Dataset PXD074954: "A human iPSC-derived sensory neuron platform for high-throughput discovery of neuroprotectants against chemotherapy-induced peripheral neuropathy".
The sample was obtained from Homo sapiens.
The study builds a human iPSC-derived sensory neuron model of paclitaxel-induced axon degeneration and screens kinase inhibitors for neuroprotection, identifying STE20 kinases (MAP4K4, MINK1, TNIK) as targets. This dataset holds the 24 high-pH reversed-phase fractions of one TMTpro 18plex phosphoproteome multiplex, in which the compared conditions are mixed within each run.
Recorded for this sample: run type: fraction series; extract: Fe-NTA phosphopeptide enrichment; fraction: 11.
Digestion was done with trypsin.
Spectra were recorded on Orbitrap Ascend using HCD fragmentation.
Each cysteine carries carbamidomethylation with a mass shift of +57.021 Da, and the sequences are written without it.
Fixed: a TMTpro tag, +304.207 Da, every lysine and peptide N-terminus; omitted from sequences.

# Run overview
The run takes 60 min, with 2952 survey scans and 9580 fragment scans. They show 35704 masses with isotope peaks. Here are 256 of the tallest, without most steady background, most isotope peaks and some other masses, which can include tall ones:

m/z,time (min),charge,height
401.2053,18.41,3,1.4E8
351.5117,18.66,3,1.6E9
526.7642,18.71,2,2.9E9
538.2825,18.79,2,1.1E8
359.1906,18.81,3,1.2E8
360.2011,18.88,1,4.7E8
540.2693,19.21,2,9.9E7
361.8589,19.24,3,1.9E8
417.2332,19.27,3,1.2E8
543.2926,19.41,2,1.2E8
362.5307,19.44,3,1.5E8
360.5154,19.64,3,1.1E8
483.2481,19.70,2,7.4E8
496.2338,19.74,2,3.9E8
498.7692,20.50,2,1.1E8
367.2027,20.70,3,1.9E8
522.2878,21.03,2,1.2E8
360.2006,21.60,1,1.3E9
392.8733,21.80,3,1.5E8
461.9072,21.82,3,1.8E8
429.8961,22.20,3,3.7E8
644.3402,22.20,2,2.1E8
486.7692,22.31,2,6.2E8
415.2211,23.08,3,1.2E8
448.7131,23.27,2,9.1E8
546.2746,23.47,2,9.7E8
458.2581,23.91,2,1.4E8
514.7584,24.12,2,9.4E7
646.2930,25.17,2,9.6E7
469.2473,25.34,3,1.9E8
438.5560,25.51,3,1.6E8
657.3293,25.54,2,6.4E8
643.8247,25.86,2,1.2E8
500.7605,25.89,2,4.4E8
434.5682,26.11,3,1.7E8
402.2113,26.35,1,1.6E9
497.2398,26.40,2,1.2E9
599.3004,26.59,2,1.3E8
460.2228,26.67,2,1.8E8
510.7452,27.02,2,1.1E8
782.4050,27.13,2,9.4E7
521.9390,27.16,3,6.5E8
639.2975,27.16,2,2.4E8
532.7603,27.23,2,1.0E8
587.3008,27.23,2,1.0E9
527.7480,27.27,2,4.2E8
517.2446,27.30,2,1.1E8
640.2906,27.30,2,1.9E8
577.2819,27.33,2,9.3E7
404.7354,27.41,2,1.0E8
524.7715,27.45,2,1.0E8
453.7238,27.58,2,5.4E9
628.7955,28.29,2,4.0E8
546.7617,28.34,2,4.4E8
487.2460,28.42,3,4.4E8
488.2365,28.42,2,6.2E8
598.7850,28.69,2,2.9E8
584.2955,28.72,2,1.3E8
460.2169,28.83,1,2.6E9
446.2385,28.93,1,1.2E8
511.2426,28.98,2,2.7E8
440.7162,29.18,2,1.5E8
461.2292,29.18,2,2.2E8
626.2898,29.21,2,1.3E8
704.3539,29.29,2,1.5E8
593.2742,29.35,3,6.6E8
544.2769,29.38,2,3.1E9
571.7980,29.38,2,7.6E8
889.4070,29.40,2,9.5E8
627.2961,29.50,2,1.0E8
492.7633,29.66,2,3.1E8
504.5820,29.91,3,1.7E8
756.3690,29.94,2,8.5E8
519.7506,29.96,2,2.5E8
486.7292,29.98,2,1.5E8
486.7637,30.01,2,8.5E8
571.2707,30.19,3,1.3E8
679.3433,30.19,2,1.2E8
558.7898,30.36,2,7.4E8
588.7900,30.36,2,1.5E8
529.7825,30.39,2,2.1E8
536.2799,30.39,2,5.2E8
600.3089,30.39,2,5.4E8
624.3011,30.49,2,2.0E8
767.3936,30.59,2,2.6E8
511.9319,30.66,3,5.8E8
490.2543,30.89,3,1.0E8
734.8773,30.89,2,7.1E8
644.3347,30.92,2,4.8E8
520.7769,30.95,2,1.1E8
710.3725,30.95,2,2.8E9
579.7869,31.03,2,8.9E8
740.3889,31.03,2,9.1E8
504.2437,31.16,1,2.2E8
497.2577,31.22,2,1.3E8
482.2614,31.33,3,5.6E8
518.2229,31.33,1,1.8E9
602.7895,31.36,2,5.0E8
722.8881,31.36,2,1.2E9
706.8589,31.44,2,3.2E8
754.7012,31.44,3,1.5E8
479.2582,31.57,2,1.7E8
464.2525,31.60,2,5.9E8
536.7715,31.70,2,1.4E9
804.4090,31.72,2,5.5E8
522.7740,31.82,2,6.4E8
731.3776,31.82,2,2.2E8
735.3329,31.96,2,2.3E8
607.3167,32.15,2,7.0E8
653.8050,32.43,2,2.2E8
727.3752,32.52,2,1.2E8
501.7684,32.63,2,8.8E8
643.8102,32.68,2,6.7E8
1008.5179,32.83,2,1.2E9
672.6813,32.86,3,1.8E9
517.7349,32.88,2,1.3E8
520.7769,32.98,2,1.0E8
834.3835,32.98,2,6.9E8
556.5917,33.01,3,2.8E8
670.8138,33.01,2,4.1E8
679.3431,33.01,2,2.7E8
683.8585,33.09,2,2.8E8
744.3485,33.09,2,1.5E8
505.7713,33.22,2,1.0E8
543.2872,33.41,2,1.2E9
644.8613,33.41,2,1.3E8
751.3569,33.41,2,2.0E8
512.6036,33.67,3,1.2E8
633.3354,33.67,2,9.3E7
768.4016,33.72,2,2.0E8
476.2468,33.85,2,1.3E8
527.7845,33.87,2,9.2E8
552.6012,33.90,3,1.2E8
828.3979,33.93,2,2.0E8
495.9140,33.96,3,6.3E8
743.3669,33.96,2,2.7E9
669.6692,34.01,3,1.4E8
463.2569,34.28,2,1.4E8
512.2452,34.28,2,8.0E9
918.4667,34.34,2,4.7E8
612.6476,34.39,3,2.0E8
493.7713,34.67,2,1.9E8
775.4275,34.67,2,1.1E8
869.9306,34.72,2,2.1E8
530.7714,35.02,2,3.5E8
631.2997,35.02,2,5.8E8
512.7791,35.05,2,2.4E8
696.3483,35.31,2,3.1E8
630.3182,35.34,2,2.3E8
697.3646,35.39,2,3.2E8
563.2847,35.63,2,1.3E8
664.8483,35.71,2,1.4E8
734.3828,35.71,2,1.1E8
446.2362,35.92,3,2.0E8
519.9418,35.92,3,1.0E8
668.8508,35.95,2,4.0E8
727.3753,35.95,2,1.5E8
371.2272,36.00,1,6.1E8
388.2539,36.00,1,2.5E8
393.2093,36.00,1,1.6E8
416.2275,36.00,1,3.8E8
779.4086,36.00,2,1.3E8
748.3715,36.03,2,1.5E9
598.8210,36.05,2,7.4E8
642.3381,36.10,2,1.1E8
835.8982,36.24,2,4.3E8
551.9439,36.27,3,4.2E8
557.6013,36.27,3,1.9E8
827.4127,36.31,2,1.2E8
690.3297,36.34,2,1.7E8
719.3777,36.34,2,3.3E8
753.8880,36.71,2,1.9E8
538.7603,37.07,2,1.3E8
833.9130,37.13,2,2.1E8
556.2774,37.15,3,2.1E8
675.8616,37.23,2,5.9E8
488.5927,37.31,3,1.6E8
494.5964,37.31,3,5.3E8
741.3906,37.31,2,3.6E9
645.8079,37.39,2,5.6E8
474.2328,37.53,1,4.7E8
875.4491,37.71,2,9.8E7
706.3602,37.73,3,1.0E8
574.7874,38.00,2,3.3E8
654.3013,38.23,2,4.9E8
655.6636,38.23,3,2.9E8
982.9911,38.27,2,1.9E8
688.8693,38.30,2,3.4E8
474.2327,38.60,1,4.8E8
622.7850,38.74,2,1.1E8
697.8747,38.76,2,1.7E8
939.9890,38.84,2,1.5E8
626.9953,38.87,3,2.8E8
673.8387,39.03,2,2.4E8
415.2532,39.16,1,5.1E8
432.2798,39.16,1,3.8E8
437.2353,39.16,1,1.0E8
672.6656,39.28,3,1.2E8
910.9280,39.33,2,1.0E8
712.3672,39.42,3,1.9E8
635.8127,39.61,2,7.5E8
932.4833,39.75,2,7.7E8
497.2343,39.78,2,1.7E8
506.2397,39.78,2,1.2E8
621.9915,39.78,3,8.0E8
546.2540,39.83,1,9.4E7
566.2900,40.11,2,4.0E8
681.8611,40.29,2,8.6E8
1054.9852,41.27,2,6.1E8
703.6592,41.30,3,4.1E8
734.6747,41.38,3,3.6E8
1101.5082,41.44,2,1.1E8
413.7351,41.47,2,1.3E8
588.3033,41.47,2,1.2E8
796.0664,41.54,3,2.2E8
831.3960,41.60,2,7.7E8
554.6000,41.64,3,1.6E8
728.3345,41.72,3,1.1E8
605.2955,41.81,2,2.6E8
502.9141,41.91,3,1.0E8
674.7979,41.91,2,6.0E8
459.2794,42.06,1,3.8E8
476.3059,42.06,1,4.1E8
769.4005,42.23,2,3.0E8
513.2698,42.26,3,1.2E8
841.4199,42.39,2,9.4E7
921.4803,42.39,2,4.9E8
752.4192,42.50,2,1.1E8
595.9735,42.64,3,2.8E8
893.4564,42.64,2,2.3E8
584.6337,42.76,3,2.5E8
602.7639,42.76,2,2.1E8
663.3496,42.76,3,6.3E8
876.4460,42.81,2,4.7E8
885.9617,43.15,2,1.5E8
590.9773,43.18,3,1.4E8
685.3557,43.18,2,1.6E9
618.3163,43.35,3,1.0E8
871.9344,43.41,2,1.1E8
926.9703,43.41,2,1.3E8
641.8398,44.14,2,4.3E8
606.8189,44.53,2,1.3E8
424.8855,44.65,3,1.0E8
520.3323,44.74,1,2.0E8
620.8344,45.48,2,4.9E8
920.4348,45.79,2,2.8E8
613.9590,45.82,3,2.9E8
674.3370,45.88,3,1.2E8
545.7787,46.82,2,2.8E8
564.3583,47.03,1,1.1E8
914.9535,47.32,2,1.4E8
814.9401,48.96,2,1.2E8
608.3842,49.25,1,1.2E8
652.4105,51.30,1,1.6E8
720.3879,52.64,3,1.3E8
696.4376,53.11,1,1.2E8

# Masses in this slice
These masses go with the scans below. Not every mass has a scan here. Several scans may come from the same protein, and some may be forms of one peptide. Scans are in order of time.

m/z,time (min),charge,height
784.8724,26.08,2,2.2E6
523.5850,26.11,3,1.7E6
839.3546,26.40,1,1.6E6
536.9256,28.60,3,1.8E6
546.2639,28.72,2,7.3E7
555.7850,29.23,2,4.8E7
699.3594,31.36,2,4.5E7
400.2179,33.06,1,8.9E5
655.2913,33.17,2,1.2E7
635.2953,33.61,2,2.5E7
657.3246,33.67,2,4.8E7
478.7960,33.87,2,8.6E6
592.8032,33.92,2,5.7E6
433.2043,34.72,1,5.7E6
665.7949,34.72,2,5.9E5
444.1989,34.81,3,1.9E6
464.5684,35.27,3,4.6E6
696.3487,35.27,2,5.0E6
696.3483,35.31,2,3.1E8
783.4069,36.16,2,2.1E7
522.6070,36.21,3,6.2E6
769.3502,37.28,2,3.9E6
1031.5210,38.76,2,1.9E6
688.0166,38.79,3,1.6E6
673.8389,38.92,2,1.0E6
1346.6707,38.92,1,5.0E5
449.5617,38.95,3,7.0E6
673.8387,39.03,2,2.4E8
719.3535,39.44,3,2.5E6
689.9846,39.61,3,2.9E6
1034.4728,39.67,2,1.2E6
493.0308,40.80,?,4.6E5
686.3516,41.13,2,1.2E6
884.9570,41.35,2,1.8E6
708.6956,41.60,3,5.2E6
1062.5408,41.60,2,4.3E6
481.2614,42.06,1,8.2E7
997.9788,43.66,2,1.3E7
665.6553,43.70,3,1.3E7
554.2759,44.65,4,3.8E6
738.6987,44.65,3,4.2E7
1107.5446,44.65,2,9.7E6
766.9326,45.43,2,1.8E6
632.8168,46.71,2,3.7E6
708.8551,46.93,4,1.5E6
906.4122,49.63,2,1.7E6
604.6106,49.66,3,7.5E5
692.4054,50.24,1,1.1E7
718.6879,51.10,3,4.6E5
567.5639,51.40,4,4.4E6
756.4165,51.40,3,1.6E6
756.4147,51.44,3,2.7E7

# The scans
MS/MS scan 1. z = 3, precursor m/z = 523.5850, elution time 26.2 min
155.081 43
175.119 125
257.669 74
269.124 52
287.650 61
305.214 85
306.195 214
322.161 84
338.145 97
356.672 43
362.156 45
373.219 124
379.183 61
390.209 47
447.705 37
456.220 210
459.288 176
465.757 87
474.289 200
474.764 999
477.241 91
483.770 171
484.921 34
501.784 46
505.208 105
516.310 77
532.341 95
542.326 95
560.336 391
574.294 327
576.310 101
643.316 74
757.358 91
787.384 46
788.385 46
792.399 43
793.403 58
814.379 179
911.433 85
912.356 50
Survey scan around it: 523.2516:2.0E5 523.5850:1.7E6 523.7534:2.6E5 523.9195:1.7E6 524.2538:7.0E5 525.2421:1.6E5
Rank 1: PGTPGNS(+79.97)PSSQR - 0.99
Marked peaks:
155.081 int(PG)
175.119 y1
269.124 int(PGN)
287.650 y5^2
305.214 cleaved tag
322.161 y6-H3PO4^2
379.183 y7-H3PO4^2
390.209 y3
456.220 y9-H3PO4^2
459.288 b2
477.241 y4
505.208 y9^2
532.341 a3
542.326 b3-H2O
560.336 b3
574.294 y5
643.316 y6-H3PO4
757.358 y7-H3PO4
814.379 y8-H3PO4
911.433 y9-H3PO4
912.356 y8

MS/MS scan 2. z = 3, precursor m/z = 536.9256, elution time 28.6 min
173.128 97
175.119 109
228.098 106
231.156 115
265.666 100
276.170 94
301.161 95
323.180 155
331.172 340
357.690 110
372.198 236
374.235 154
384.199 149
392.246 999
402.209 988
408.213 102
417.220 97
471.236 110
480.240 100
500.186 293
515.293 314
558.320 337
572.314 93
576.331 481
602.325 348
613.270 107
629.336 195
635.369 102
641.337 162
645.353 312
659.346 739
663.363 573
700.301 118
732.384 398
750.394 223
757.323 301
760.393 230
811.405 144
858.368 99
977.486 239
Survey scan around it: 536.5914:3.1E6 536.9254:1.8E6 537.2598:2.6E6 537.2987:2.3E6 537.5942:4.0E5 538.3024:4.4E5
Rank 1: SPSSSTGSIASS(+79.97)R picked at isotope +1 - 0.80; SPSSSTGSIAS(+79.97)SR picked at isotope +1 - 0.20
Marked peaks, taking the likeliest candidate:
175.119 y1
331.172 y3-H3PO4
392.246 b1
402.209 y4-H3PO4
500.186 y4
515.293 y5-H3PO4
558.320 b3-H2O
576.331 b3
602.325 y6-H3PO4
613.270 y5
635.369 a4
645.353 b4-H2O
659.346 y7-H3PO4
663.363 b4
700.301 y6
732.384 b5-H2O
750.394 b5
757.323 y7
760.393 y8-H3PO4
858.368 y8
977.486 b8-H2O

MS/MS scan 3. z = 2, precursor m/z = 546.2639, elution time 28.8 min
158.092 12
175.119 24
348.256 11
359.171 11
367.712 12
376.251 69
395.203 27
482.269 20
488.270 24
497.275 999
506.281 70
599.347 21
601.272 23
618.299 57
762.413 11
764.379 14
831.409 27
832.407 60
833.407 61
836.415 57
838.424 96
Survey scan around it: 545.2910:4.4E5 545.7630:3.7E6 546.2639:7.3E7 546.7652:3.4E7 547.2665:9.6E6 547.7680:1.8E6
Rank 1: APGS(+79.97)YGR - 0.75; anything else - 0.25
Marked peaks:
158.092 y1-NH3
175.119 y1
348.256 a1
376.251 b1
395.203 y3
497.275 parent-H3PO4^2
599.347 b4-H3PO4
618.299 y6-H3PO4
762.413 b5-H3PO4

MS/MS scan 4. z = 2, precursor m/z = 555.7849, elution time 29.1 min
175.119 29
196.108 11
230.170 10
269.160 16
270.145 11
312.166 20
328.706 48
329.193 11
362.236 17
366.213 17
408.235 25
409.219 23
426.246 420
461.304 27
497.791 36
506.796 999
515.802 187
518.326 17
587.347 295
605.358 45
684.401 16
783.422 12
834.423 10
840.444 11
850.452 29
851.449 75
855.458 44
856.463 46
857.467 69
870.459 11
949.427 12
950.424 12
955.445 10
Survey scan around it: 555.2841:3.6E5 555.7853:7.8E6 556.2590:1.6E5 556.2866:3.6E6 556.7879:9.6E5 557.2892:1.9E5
Rank 1: GVGS(+79.97)PPGR - 0.99
Marked peaks:
175.119 y1
312.166 y3-NH3
329.193 y3
362.236 b1
408.235 y4-H2O
409.219 y4-NH3
426.246 y4
461.304 b2
506.796 parent-H3PO4^2
518.326 b3
587.347 b4-H3PO4
684.401 b5-H3PO4

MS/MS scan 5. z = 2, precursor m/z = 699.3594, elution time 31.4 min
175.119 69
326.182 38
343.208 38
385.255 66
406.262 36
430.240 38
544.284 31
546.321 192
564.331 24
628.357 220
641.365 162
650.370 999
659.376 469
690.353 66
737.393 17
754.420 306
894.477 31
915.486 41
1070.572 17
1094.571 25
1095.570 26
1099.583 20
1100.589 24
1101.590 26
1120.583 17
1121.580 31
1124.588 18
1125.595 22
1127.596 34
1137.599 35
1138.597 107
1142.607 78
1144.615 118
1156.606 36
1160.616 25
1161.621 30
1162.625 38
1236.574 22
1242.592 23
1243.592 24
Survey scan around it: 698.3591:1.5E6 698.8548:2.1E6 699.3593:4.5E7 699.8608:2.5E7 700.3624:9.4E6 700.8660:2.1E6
Rank 1: TAS(+79.97)PINSPAR - 0.99
Marked peaks:
175.119 y1
326.182 y3-NH3
343.208 y3
406.262 b1
430.240 y4
544.284 y5
546.321 b3-H3PO4
650.370 parent-H3PO4^2
690.353 parent-H2O^2
737.393 y7-NH3
754.420 y7
894.477 y9-H3PO4

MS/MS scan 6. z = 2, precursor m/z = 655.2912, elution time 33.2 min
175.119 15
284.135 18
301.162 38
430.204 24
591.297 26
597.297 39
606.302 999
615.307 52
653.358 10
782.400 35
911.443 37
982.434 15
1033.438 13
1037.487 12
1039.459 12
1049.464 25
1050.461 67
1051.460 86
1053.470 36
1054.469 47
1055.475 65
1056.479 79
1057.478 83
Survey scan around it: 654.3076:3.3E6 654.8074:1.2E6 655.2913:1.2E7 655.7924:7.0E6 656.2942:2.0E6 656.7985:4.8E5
Rank 1: GFGSEEGS(+79.97)R - 0.99
Marked peaks:
175.119 y1
301.162 y3-H3PO4
430.204 y4-H3PO4
606.302 parent-H3PO4^2
653.358 b4
782.400 b5
911.443 b6
1037.487 b8-H3PO4

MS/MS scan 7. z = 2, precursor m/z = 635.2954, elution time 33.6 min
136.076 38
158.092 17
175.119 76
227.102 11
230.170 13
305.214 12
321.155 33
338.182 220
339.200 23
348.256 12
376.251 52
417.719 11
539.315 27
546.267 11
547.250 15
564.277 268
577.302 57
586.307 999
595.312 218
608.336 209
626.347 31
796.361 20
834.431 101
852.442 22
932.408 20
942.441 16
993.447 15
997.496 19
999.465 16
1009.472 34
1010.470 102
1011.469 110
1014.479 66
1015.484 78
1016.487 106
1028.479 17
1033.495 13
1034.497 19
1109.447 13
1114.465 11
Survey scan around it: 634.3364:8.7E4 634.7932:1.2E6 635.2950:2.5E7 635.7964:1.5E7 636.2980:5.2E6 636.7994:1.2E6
Rank 1: AYS(+79.97)PEYR - 0.99
Marked peaks:
136.076 imm Y
158.092 y1-NH3
175.119 y1
227.102 int(PE)
305.214 cleaved tag
321.155 y2-NH3
338.182 y2
348.256 a1
376.251 b1
539.315 b2
546.267 y4-H2O
547.250 y4-NH3
564.277 y4
586.307 parent-H3PO4^2
608.336 b3-H3PO4
796.361 y6-H3PO4
834.431 b5-H3PO4
932.408 b5
997.496 b6-H3PO4

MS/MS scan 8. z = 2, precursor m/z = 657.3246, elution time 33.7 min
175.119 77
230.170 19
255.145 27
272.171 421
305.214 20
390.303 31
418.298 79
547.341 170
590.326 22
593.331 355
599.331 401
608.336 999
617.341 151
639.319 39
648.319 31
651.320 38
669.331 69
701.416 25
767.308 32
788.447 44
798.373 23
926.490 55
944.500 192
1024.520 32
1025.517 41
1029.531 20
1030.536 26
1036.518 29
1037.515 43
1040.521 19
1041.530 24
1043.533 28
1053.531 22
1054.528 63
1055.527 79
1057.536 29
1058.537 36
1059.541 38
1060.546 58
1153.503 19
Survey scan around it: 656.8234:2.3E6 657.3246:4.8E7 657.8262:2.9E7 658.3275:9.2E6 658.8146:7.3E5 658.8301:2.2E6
Rank 1: IEPGSSS(+79.97)PR - 0.95
Marked peaks:
175.119 y1
255.145 y2-NH3
272.171 y2
305.214 cleaved tag
390.303 a1
418.298 b1
547.341 b2
608.336 parent-H3PO4^2
648.319 parent-H2O^2
669.331 y7-H3PO4
701.416 b4
767.308 y7
788.447 b5
798.373 y8-H3PO4
944.500 b7-H3PO4

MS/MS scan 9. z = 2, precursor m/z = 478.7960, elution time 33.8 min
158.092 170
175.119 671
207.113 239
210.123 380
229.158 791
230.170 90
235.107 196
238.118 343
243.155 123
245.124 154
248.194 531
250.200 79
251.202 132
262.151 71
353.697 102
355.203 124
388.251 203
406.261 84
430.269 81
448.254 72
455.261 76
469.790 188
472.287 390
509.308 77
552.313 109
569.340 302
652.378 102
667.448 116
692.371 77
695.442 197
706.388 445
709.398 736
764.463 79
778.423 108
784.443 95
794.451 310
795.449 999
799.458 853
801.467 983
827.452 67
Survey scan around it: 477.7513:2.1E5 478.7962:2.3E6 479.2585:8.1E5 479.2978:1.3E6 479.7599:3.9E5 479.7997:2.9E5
Rank 1: unidentified

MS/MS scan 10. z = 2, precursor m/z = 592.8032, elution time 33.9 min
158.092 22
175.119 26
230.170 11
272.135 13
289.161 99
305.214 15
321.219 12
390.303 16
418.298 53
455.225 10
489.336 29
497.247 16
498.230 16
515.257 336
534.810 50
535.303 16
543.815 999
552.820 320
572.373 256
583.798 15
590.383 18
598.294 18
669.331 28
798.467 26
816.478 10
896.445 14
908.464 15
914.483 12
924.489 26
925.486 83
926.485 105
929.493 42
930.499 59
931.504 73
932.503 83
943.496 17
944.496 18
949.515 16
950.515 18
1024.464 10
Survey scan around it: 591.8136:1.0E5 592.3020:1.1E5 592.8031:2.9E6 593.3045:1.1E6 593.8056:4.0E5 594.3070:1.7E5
Rank 1: LAT(+79.97)PEGGR - 0.99
Marked peaks:
158.092 y1-NH3
175.119 y1
272.135 y3-NH3
289.161 y3
305.214 cleaved tag
390.303 a1
418.298 b1
489.336 b2
497.247 y5-H2O
498.230 y5-NH3
515.257 y5
543.815 parent-H3PO4^2
572.373 b3-H3PO4
583.798 parent-H2O^2
598.294 y6-H3PO4
669.331 y7-H3PO4
798.467 b5-H3PO4
896.445 b5

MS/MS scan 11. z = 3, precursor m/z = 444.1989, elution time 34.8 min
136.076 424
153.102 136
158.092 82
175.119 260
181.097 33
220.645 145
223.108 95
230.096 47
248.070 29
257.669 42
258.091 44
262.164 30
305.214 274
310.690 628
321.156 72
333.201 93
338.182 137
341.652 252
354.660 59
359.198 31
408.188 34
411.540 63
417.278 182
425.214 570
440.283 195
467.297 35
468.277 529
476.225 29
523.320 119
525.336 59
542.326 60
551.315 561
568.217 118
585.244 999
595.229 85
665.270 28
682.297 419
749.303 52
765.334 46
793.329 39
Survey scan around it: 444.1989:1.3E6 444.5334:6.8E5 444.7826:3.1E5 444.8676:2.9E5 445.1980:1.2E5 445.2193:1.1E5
Rank 1: YT(+79.97)PCSYR - 0.99
Marked peaks:
136.076 imm Y
158.092 y1-NH3
175.119 y1
230.096 int(PC-CO)
248.070 int(CS)
258.091 int(PC)
305.214 cleaved tag
321.156 y2-NH3
338.182 y2
341.652 y5^2
408.188 y3-NH3
411.540 parent-H3PO4^3
425.214 y3
440.283 a1
468.277 b1
551.315 b2-H3PO4
568.217 y4-NH3
585.244 y4
665.270 y5-NH3
682.297 y5
765.334 y6-H3PO4

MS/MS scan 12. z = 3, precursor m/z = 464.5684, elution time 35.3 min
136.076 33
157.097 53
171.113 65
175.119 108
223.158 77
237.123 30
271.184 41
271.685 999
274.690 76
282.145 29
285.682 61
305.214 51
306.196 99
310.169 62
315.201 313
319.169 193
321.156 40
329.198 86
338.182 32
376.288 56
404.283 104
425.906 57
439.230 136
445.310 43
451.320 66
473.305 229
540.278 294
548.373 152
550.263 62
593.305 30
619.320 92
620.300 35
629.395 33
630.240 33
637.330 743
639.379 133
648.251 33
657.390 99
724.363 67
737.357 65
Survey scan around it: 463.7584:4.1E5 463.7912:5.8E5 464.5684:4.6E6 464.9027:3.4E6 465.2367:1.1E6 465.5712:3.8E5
Rank 1: VS(+79.97)PSPTTYR - 0.99
Marked peaks:
136.076 imm Y
175.119 y1
282.145 int(PSP)
305.214 cleaved tag
319.169 y5^2
321.156 y2-NH3
338.182 y2
376.288 a1
404.283 b1
439.230 y3
473.305 b2-H3PO4
540.278 y4
619.320 y5-H2O
620.300 y5-NH3
637.330 y5
657.390 b4-H3PO4
724.363 y6
737.357 b4-H2O

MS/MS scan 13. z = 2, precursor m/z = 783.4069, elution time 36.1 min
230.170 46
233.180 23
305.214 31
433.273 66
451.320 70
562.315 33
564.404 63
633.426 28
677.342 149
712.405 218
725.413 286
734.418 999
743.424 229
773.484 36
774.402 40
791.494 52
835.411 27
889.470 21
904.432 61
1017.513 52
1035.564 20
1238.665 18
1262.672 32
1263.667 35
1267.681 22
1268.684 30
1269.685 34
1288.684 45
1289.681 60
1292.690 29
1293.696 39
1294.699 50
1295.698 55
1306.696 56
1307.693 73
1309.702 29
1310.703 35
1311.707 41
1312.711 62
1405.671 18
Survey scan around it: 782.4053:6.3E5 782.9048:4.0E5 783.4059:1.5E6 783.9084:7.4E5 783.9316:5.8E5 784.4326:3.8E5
Rank 1: QEDGTS(+79.97)LK - 0.98
Marked peaks:
305.214 cleaved tag
433.273 b1
451.320 y1
562.315 b2
564.404 y2
633.426 y3-H3PO4
677.342 b3
734.418 parent-H3PO4^2
774.402 parent-H2O^2
791.494 y5-H3PO4
835.411 b5
889.470 y5
904.432 b6-H3PO4
1017.513 b7-H3PO4
1035.564 y7-H3PO4

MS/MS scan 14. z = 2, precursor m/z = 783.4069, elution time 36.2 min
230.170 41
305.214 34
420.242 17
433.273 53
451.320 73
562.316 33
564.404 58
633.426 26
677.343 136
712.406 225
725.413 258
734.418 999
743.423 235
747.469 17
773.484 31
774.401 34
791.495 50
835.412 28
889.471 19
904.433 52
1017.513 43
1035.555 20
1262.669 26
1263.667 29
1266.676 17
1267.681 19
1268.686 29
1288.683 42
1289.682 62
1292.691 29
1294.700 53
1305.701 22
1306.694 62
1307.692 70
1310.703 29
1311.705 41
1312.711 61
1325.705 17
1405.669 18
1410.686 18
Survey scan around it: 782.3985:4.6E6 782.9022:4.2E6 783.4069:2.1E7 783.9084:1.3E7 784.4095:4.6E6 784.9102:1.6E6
Same precursor as scan 13 and at about the same time. The peaks in common include that scan's b1, b2, b3, b5, y1, y2 and y5.
Rank 1: QEDGTS(+79.97)LK - 0.98
Marked peaks:
305.214 cleaved tag
433.273 b1
451.320 y1
562.316 b2
564.404 y2
633.426 y3-H3PO4
677.343 b3
734.418 parent-H3PO4^2
774.401 parent-H2O^2
791.495 y5-H3PO4
835.412 b5
889.471 y5
904.433 b6-H3PO4
1017.513 b7-H3PO4
1035.555 y7-H3PO4

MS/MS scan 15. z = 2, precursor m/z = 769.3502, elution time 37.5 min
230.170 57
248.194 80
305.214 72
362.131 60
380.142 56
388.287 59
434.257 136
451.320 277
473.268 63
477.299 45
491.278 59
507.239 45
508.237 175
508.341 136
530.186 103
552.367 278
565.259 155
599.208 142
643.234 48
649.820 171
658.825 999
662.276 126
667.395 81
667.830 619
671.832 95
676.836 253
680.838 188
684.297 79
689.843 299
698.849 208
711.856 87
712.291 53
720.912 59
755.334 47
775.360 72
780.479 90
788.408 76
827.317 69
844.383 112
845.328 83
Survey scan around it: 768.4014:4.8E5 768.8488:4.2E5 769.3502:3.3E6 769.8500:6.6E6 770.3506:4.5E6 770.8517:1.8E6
Rank 1: none found

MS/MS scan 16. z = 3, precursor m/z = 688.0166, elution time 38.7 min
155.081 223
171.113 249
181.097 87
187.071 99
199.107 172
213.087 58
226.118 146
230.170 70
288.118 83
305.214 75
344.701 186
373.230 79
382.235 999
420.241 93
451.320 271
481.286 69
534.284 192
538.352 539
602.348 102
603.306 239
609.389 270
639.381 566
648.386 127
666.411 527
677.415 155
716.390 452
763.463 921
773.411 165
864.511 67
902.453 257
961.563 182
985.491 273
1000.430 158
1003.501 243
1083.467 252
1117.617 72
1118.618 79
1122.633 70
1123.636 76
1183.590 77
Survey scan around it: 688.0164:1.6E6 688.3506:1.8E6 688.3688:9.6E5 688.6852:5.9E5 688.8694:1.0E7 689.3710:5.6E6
Rank 1: GGDS(+79.97)IGETPTPGASK - 0.99
Marked peaks:
155.081 int(PG)
171.113 int(IG)
181.097 int(TP-H2O)
187.071 int(GE)
199.107 int(TP)
226.118 int(PGA)
288.118 int(GET)
305.214 cleaved tag
373.230 y5-H2O^2
382.235 y5^2
451.320 y1
481.286 y7^2
534.284 b3
538.352 y2
603.306 b4-H3PO4
609.389 y3
666.411 y4
716.390 b5-H3PO4
763.463 y5
773.411 b6-H3PO4
864.511 y6
902.453 b7-H3PO4
961.563 y7
1000.430 b7
1003.501 b8-H3PO4
1083.467 b8-H2O

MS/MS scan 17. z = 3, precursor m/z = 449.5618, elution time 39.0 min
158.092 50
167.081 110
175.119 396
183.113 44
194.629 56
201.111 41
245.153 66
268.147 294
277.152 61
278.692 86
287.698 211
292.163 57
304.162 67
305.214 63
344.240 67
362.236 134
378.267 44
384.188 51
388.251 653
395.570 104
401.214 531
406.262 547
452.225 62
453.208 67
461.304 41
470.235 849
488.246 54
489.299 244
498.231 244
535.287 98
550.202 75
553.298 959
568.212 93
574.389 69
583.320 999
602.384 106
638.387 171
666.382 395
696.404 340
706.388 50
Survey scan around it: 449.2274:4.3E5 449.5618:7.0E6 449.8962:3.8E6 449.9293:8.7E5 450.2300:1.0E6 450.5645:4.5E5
Rank 1: TM(+15.99)IIS(+79.97)PER - 0.99
Marked peaks:
158.092 y1-NH3
175.119 y1
201.111 y3^2
292.163 y5-H3PO4^2
304.162 y2
305.214 cleaved tag
378.267 a1
384.188 y3-NH3
401.214 y3
406.262 b1
470.235 y4-H3PO4
489.299 b2-CH4SO
535.287 b2-H2O
550.202 y4-H2O
553.298 b2
568.212 y4
583.320 y5-H3PO4
602.384 b3-CH4SO
638.387 a3
666.382 b3
696.404 y6-H3PO4

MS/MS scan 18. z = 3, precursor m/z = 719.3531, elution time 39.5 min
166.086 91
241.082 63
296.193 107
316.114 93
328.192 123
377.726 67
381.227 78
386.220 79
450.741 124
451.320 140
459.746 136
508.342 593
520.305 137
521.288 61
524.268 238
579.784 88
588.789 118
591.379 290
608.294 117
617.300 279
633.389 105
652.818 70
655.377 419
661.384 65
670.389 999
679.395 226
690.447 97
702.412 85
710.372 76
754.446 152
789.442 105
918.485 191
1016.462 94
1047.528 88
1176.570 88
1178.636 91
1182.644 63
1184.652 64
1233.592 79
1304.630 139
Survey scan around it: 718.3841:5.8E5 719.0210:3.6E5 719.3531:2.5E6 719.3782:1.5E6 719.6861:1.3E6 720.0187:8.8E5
Rank 1: SQLS(+79.97)SEEEGAVM(+15.99)GK - 0.70; SQLSS(+79.97)EEEGAVM(+15.99)GK - 0.30
Marked peaks, taking the likeliest candidate:
296.193 y3-CH4SO^2
316.114 int(EEG)
328.192 y3^2
377.726 y4^2
451.320 y1
508.342 y2
520.305 b2
591.379 y3-CH4SO
633.389 b3
655.377 y3
690.447 y4-CH4SO
702.412 b4-H3PO4
754.446 y4
789.442 b5-H3PO4
918.485 b6-H3PO4
1016.462 b6
1047.528 b7-H3PO4
1176.570 b8-H3PO4
1233.592 b9-H3PO4
1304.630 b10-H3PO4

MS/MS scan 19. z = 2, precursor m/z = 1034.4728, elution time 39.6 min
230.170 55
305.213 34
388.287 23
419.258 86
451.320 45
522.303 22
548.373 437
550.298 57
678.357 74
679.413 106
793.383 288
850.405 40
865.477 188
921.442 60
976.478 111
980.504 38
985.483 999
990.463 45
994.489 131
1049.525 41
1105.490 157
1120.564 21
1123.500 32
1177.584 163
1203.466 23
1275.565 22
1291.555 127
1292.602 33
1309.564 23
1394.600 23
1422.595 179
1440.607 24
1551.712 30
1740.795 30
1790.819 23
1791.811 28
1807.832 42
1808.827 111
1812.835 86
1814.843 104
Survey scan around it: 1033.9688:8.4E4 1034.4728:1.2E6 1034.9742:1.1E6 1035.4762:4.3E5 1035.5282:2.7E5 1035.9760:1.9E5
Rank 1: NMQDGAS(+79.97)DGEMPK - 0.99
Marked peaks:
305.213 cleaved tag
419.258 b1
451.320 y1
522.303 a2
548.373 y2
550.298 b2
678.357 b3
679.413 y3
793.383 b4
850.405 b5
865.477 y5
921.442 b6
980.504 y6
985.483 parent-H3PO4^2
990.463 b7-H3PO4
1049.525 y7-H3PO4
1105.490 b8-H3PO4
1120.564 y8-H3PO4
1177.584 y9-H3PO4
1203.466 b8
1275.565 y9
1291.555 b10-H3PO4
1292.602 y10-H3PO4
1422.595 b11-H3PO4
1551.712 y12-H3PO4

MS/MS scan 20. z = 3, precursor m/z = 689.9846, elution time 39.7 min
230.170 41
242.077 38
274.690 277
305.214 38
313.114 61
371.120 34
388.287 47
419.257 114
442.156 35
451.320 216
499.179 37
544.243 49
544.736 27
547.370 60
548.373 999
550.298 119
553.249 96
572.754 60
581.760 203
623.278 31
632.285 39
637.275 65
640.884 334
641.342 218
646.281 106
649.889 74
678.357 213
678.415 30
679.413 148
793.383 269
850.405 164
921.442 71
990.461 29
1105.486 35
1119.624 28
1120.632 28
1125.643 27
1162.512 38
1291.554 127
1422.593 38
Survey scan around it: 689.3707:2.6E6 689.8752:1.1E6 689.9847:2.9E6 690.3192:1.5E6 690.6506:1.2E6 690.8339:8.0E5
Same neutral mass as scan 19, at another charge and at about the same time. Recurring here: scan 19's b2, b3, b4, b5, b6, y1, y2 and y3.
Rank 1: NMQDGAS(+79.97)DGEMPK - 0.99
Marked peaks:
274.690 y2^2
305.214 cleaved tag
419.257 b1
451.320 y1
548.373 y2
550.298 b2
678.357 b3
679.413 y3
793.383 b4
850.405 b5
921.442 b6
990.461 b7-H3PO4
1105.486 b8-H3PO4
1162.512 b9-H3PO4
1291.554 b10-H3PO4
1422.593 b11-H3PO4

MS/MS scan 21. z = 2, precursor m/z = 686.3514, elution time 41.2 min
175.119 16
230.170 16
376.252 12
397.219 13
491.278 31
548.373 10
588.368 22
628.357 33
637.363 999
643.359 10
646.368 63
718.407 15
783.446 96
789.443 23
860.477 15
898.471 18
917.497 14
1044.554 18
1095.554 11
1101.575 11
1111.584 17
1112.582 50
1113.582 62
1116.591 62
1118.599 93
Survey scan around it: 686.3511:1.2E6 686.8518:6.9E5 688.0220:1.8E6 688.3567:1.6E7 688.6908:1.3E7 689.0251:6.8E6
Rank 1: ADGGLAAGLS(+79.97)R - 0.99
Marked peaks:
175.119 y1
376.252 b1
491.278 b2
637.363 parent-H3PO4^2
718.407 b5
783.446 y9-H3PO4
789.443 b6
860.477 b7
898.471 y10-H3PO4
917.497 b8

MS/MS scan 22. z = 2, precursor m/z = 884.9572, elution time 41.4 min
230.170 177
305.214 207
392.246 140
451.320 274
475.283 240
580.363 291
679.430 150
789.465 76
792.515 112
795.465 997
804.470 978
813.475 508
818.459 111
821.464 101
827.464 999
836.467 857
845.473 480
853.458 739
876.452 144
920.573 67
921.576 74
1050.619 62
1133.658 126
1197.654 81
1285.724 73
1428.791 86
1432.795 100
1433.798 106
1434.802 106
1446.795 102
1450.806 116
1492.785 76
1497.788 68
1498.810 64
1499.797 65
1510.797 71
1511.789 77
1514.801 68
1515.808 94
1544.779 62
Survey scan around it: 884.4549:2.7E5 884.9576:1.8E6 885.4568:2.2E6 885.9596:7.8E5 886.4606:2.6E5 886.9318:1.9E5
Rank 1: ST(+79.97)M(+15.99)EQLVEK - 0.95
Marked peaks:
305.214 cleaved tag
392.246 b1
451.320 y1
475.283 b2-H3PO4
580.363 y2
679.430 y3
792.515 y4
920.573 y5
921.576 y5+i

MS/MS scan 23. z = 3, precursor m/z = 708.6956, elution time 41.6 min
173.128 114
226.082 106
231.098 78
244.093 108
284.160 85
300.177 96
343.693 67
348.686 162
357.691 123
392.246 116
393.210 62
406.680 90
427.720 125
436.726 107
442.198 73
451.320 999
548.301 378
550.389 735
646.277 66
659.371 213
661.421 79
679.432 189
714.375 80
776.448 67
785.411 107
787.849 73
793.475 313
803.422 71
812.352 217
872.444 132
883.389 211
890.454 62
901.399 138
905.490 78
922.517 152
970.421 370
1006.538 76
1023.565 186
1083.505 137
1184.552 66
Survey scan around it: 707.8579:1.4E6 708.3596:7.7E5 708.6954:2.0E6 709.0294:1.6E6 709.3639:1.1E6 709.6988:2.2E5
Rank 1: SSS(+79.97)PSASLTENEVK - 0.70; SS(+79.97)SPSASLTENEVK - 0.25
Marked peaks, taking the likeliest candidate:
226.082 int(EN-H2O)
231.098 int(TE)
244.093 int(EN)
392.246 b1
451.320 y1
548.301 b3-H3PO4
550.389 y2
646.277 b3
661.421 y3-H2O
679.432 y3
776.448 y4-NH3
793.475 y4
803.422 b6-H3PO4
812.352 b5-H2O
883.389 b6-H2O
890.454 b7-H3PO4
901.399 b6
905.490 y5-NH3
922.517 y5
970.421 b7-H2O
1006.538 y6-NH3
1023.565 y6
1083.505 b8-H2O
1184.552 b9-H2O

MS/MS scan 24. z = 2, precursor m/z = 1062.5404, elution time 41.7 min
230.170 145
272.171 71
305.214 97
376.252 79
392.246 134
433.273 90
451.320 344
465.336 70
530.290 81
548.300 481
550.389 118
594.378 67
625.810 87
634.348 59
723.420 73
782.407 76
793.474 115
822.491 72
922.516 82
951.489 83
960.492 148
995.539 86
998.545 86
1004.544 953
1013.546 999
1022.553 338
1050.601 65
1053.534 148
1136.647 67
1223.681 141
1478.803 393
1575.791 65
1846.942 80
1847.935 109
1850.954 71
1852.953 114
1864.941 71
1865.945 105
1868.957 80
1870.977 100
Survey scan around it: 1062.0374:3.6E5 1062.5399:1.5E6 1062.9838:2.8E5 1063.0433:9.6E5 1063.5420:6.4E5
Rank 1: SSS(+79.97)PSASLTENEVK - 0.90; SS(+79.97)SPSASLTENEVK - 0.05
Marked peaks, taking the likeliest candidate:
305.214 cleaved tag
392.246 b1
451.320 y1
548.300 b3-H3PO4
550.389 y2
793.474 y4
922.516 y5
1013.546 parent-H3PO4^2
1053.534 parent-H2O^2
1136.647 y7
1223.681 y8
1478.803 y11
1575.791 b13-H3PO4

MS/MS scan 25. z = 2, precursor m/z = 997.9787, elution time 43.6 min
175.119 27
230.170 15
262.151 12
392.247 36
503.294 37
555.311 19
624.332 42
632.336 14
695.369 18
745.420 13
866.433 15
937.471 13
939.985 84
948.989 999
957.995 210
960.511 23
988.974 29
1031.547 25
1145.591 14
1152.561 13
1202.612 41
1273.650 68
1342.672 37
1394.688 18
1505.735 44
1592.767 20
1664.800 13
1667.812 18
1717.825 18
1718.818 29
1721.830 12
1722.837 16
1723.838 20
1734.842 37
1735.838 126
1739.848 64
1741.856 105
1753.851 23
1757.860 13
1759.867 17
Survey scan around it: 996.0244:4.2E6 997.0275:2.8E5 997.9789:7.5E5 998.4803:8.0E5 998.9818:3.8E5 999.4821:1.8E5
Rank 1: SYS(+79.97)AGNASQLEQLSR - 0.99
Marked peaks:
175.119 y1
262.151 y2
392.247 b1
503.294 y4
555.311 b2
624.332 b3-H3PO4
632.336 y5
695.369 b4-H3PO4
745.420 y6
866.433 b6-H3PO4
937.471 b7-H3PO4
948.989 parent-H3PO4^2
960.511 y8
988.974 parent-H2O^2
1031.547 y9
1145.591 y10
1152.561 b9-H3PO4
1202.612 y11
1273.650 y12
1342.672 y13-H3PO4
1394.688 b11-H3PO4
1505.735 y14-H3PO4

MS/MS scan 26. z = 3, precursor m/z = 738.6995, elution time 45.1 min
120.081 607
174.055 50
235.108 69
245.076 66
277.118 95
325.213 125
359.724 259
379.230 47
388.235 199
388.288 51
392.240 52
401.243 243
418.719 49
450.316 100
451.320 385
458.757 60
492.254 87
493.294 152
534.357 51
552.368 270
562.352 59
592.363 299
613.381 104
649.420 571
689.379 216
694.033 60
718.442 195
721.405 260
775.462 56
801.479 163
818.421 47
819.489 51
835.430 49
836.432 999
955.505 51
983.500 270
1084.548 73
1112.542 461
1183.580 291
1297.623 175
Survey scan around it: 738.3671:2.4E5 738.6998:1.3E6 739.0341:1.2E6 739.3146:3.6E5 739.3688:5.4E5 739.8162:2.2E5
Rank 1: STVEDFEANTS(+79.97)PTK - 0.99
Marked peaks:
120.081 imm F
245.076 int(ED)
277.118 int(FE)
325.213 y3^2
359.724 y4-H3PO4^2
451.320 y1
493.294 b2
534.357 y2-H2O
552.368 y2
592.363 b3
649.420 y3
718.442 y4-H3PO4
721.405 b4
818.421 b5-H2O
819.489 y5-H3PO4
836.432 b5
955.505 a6
983.500 b6
1084.548 a7
1112.542 b7
1183.580 b8
1297.623 b9

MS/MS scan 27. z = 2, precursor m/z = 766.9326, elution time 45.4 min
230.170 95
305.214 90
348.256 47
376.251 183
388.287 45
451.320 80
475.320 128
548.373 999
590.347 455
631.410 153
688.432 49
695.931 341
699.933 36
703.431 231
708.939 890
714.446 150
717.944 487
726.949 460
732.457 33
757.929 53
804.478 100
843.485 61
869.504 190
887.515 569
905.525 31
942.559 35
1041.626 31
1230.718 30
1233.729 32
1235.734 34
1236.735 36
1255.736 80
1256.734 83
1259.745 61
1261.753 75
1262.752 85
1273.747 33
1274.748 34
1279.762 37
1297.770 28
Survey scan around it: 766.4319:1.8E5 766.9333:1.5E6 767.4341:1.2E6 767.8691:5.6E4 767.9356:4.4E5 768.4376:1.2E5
Rank 1: AVDITT(+79.97)PK - 0.99
Marked peaks:
305.214 cleaved tag
348.256 a1
376.251 b1
451.320 y1
475.320 b2
548.373 y2
590.347 b3
631.410 y3-H3PO4
703.431 b4
717.944 parent-H3PO4^2
732.457 y4-H3PO4
757.929 parent-H2O^2
804.478 b5
887.515 b6-H3PO4

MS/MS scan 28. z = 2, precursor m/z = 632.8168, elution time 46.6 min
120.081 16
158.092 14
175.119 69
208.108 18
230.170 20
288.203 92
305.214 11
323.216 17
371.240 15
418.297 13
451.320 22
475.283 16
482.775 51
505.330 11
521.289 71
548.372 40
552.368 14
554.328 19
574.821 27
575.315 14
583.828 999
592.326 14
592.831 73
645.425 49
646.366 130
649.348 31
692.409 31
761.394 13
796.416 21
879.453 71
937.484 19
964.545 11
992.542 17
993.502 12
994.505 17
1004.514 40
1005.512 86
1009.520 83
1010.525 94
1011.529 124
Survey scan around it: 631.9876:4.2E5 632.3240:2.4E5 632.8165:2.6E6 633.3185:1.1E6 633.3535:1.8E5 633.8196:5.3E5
Rank 1: TDAGFT(+79.97)LR - 0.99
Marked peaks:
120.081 imm F
158.092 y1-NH3
175.119 y1
288.203 y2
305.214 cleaved tag
371.240 y3-H3PO4
521.289 b2
583.828 parent-H3PO4^2
592.326 b3
646.366 y6-H3PO4
649.348 b4
761.394 y7-H3PO4
796.416 b5
879.453 b6-H3PO4
992.542 b7-H3PO4

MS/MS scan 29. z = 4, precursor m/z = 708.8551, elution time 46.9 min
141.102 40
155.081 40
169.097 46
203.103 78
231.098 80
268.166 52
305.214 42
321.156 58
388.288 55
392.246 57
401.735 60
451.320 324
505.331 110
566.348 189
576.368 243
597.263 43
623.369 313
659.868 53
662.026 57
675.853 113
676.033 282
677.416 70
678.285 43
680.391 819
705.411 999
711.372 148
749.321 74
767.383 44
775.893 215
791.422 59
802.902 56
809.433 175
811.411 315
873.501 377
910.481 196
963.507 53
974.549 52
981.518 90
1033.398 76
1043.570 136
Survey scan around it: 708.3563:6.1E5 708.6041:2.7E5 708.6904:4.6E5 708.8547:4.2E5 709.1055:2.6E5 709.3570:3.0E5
Rank 1: SLAEPATS(+79.97)PGGNAEALATEGGDK picked at isotope +1 - 0.98
Marked peaks:
141.102 int(PA-CO)
155.081 int(PG)
169.097 int(PA)
203.103 int(TE-CO)
231.098 int(TE)
305.214 cleaved tag
392.246 b1
451.320 y1
505.331 b2
566.348 y2
576.368 b3
623.369 y3
677.416 a4
680.391 y4
705.411 b4
791.422 y5-H2O
809.433 y5
873.501 b6
910.481 y6
963.507 y7-H2O
974.549 b7
981.518 y7
1043.570 b8-H3PO4

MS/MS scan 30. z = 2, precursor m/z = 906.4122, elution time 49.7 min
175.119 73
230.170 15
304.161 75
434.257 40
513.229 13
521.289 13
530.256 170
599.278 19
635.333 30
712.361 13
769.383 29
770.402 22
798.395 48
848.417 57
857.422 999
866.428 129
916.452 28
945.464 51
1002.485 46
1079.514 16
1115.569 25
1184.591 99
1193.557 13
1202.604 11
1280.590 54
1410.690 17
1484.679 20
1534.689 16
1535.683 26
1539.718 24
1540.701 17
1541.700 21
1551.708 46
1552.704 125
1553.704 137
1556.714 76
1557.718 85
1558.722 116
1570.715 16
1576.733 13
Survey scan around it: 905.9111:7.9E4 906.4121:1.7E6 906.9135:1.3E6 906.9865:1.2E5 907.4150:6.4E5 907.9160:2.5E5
Rank 1: ESNYFGLS(+79.97)PEER - 0.99
Marked peaks:
175.119 y1
304.161 y2
434.257 b1
513.229 y4-NH3
521.289 b2
530.256 y4
599.278 y5-H3PO4
635.333 b3
712.361 y6-H3PO4
769.383 y7-H3PO4
770.402 a4
798.395 b4
857.422 parent-H3PO4^2
916.452 y8-H3PO4
945.464 b5
1002.485 b6
1079.514 y9-H3PO4
1115.569 b7
1184.591 b8-H3PO4
1193.557 y10-H3PO4
1280.590 y11-H3PO4
1410.690 b10-H3PO4
1539.718 b11-H3PO4

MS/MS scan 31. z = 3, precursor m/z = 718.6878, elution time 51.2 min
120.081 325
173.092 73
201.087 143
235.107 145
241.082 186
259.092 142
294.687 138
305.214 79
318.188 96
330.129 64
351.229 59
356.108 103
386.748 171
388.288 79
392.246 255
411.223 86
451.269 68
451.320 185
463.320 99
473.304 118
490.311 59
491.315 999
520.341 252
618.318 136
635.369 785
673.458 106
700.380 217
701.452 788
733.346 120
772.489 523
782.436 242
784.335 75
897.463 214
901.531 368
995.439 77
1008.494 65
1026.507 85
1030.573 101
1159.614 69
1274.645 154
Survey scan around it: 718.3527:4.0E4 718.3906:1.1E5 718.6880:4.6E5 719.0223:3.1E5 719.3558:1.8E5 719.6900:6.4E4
Rank 1: SVPLAEEEDFDS(+79.97)K - 0.99
Marked peaks:
120.081 imm F
173.092 int(AE-CO)
201.087 int(AE)
241.082 int(EE-H2O)
259.092 int(EE)
305.214 cleaved tag
318.188 y3-H3PO4^2
330.129 int(AEE)
392.246 b1
411.223 int(PLAE)
451.320 y1
463.320 a2
473.304 b2-H2O
491.315 b2
520.341 y2-H3PO4
618.318 y2
635.369 y3-H3PO4
673.458 a4
701.452 b4
733.346 y3
772.489 b5
782.436 y4-H3PO4
897.463 y5-H3PO4
901.531 b6
995.439 y5
1026.507 y6-H3PO4
1030.573 b7
1159.614 b8
1274.645 b9

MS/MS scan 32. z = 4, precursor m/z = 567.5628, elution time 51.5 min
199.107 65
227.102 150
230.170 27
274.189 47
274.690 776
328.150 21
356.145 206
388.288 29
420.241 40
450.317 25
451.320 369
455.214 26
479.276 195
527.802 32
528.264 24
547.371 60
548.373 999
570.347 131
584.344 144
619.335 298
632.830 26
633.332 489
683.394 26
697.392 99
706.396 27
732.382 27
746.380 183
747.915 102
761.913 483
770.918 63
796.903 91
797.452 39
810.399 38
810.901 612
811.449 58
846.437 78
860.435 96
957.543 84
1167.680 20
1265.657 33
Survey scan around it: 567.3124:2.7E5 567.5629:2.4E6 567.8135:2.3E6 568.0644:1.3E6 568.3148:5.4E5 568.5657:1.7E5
Rank 1: DAQRLS(+79.97)PIPEEVPK - 0.99
Marked peaks:
199.107 int(PE-CO)
227.102 int(PE)
274.690 y2^2
356.145 int(PEE)
420.241 b1
451.320 y1
455.214 int(PEEV)
479.276 b6-H3PO4^2
527.802 b7-H3PO4^2
528.264 b6^2
548.373 y2
584.344 b8-H3PO4^2
619.335 b3
633.332 b8^2
697.392 b10-H3PO4^2
746.380 b10^2
761.913 b11-H3PO4^2
810.901 b11^2
811.449 b12-H3PO4^2
860.435 b12^2
957.543 b6-H3PO4
1167.680 b8-H3PO4
1265.657 b8

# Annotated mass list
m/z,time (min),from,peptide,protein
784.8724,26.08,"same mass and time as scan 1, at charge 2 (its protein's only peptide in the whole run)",PGTPGNS(+79.97)PSSQR,DENND2B (rests on one peptide)
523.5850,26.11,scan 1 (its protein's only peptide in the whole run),PGTPGNS(+79.97)PSSQR,DENND2B (rests on one peptide)
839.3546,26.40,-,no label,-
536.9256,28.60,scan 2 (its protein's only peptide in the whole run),SPSSSTGSIASS(+79.97)R picked at isotope +1 (site uncertain),ADAM22 (rests on one peptide)
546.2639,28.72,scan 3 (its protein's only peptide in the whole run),APGS(+79.97)YGR (uncertain),"FZD9, if the peptide is right (rests on one peptide)"
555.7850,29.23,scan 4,GVGS(+79.97)PPGR,NSD2 (or a close relative)
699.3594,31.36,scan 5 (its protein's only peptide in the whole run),TAS(+79.97)PINSPAR,FSD1 (rests on one peptide)
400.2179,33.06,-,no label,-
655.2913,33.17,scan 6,GFGSEEGS(+79.97)R,RBM8A
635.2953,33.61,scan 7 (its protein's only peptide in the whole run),AYS(+79.97)PEYR,TJP2 (rests on one peptide)
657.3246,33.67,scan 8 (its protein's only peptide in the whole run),IEPGSSS(+79.97)PR,RALGPS1 (rests on one peptide)
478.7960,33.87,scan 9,no label,-
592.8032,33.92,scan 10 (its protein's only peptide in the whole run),LAT(+79.97)PEGGR,ADGRA1 (rests on one peptide)
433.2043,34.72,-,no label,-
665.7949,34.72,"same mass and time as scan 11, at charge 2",YT(+79.97)PCSYR,FZD3
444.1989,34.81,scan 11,YT(+79.97)PCSYR,FZD3
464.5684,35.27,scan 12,VS(+79.97)PSPTTYR,BCR
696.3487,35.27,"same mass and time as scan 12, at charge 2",VS(+79.97)PSPTTYR,BCR
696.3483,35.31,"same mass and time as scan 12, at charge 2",VS(+79.97)PSPTTYR,BCR
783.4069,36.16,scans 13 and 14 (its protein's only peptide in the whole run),QEDGTS(+79.97)LK,MERTK (rests on one peptide)
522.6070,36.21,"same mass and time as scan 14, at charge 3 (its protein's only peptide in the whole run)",QEDGTS(+79.97)LK,MERTK (rests on one peptide)
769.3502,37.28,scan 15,no label,-
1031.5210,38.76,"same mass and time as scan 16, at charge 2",GGDS(+79.97)IGETPTPGASK,SF3B1
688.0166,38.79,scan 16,GGDS(+79.97)IGETPTPGASK,SF3B1
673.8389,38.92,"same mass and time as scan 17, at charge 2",TM(+15.99)IIS(+79.97)PER,SF3B1
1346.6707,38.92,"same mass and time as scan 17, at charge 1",TM(+15.99)IIS(+79.97)PER,SF3B1
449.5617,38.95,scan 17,TM(+15.99)IIS(+79.97)PER,SF3B1
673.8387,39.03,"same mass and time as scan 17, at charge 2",TM(+15.99)IIS(+79.97)PER,SF3B1
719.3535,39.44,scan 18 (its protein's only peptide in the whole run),SQLS(+79.97)SEEEGAVM(+15.99)GK (site uncertain),CEP162 (rests on one peptide)
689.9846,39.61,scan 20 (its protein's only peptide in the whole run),NMQDGAS(+79.97)DGEMPK,KATNAL1 (rests on one peptide)
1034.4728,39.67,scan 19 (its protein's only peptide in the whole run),NMQDGAS(+79.97)DGEMPK,KATNAL1 (rests on one peptide)
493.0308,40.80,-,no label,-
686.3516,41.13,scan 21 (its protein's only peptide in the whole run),ADGGLAAGLS(+79.97)R,FMN2 (rests on one peptide)
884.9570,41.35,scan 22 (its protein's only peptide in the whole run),ST(+79.97)M(+15.99)EQLVEK,SBF2 (rests on one peptide)
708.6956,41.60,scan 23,SSS(+79.97)PSASLTENEVK (site uncertain),NSD2
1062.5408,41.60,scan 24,SSS(+79.97)PSASLTENEVK (site uncertain),NSD2
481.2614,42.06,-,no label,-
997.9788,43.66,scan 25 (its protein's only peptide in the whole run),SYS(+79.97)AGNASQLEQLSR,KANK1 (rests on one peptide)
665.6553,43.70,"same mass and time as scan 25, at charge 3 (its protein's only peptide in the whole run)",SYS(+79.97)AGNASQLEQLSR,KANK1 (rests on one peptide)
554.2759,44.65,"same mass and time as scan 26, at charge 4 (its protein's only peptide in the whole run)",STVEDFEANTS(+79.97)PTK,FAM171B (rests on one peptide)
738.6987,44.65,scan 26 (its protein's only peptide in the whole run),STVEDFEANTS(+79.97)PTK,FAM171B (rests on one peptide)
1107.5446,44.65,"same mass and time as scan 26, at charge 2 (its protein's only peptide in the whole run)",STVEDFEANTS(+79.97)PTK,FAM171B (rests on one peptide)
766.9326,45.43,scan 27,AVDITT(+79.97)PK,PSIP1
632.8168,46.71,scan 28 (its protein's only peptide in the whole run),TDAGFT(+79.97)LR,VCL (rests on one peptide)
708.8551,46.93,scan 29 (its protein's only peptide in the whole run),SLAEPATS(+79.97)PGGNAEALATEGGDK picked at isotope +1,ZBTB17 (rests on one peptide)
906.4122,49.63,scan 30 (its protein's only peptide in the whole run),ESNYFGLS(+79.97)PEER,OTUD4 (rests on one peptide)
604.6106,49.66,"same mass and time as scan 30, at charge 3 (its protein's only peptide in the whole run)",ESNYFGLS(+79.97)PEER,OTUD4 (rests on one peptide)
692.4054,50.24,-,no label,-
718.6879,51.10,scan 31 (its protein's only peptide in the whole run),SVPLAEEEDFDS(+79.97)K,TTBK1 (rests on one peptide)
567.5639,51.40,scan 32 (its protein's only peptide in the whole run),DAQRLS(+79.97)PIPEEVPK,RSF1 (rests on one peptide)
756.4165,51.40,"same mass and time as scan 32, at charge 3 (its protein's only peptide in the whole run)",DAQRLS(+79.97)PIPEEVPK,RSF1 (rests on one peptide)
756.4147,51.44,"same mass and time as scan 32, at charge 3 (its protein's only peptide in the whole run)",DAQRLS(+79.97)PIPEEVPK,RSF1 (rests on one peptide)

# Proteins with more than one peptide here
- Scans 4, 23 and 24: 2 peptides of Isoform 5 of Histone-lysine N-methyltransferase NSD2 (NSD2, O96028-5). These scans cover residues 434-441 and 616-629 of its 629 residues. 1 of the peptides could also come from a close relative.
- Scans 16 and 17: 2 peptides of Splicing factor 3B subunit 1 (SF3B1, O75533). These scans cover residues 125-132 and 319-333 of its 1304 residues.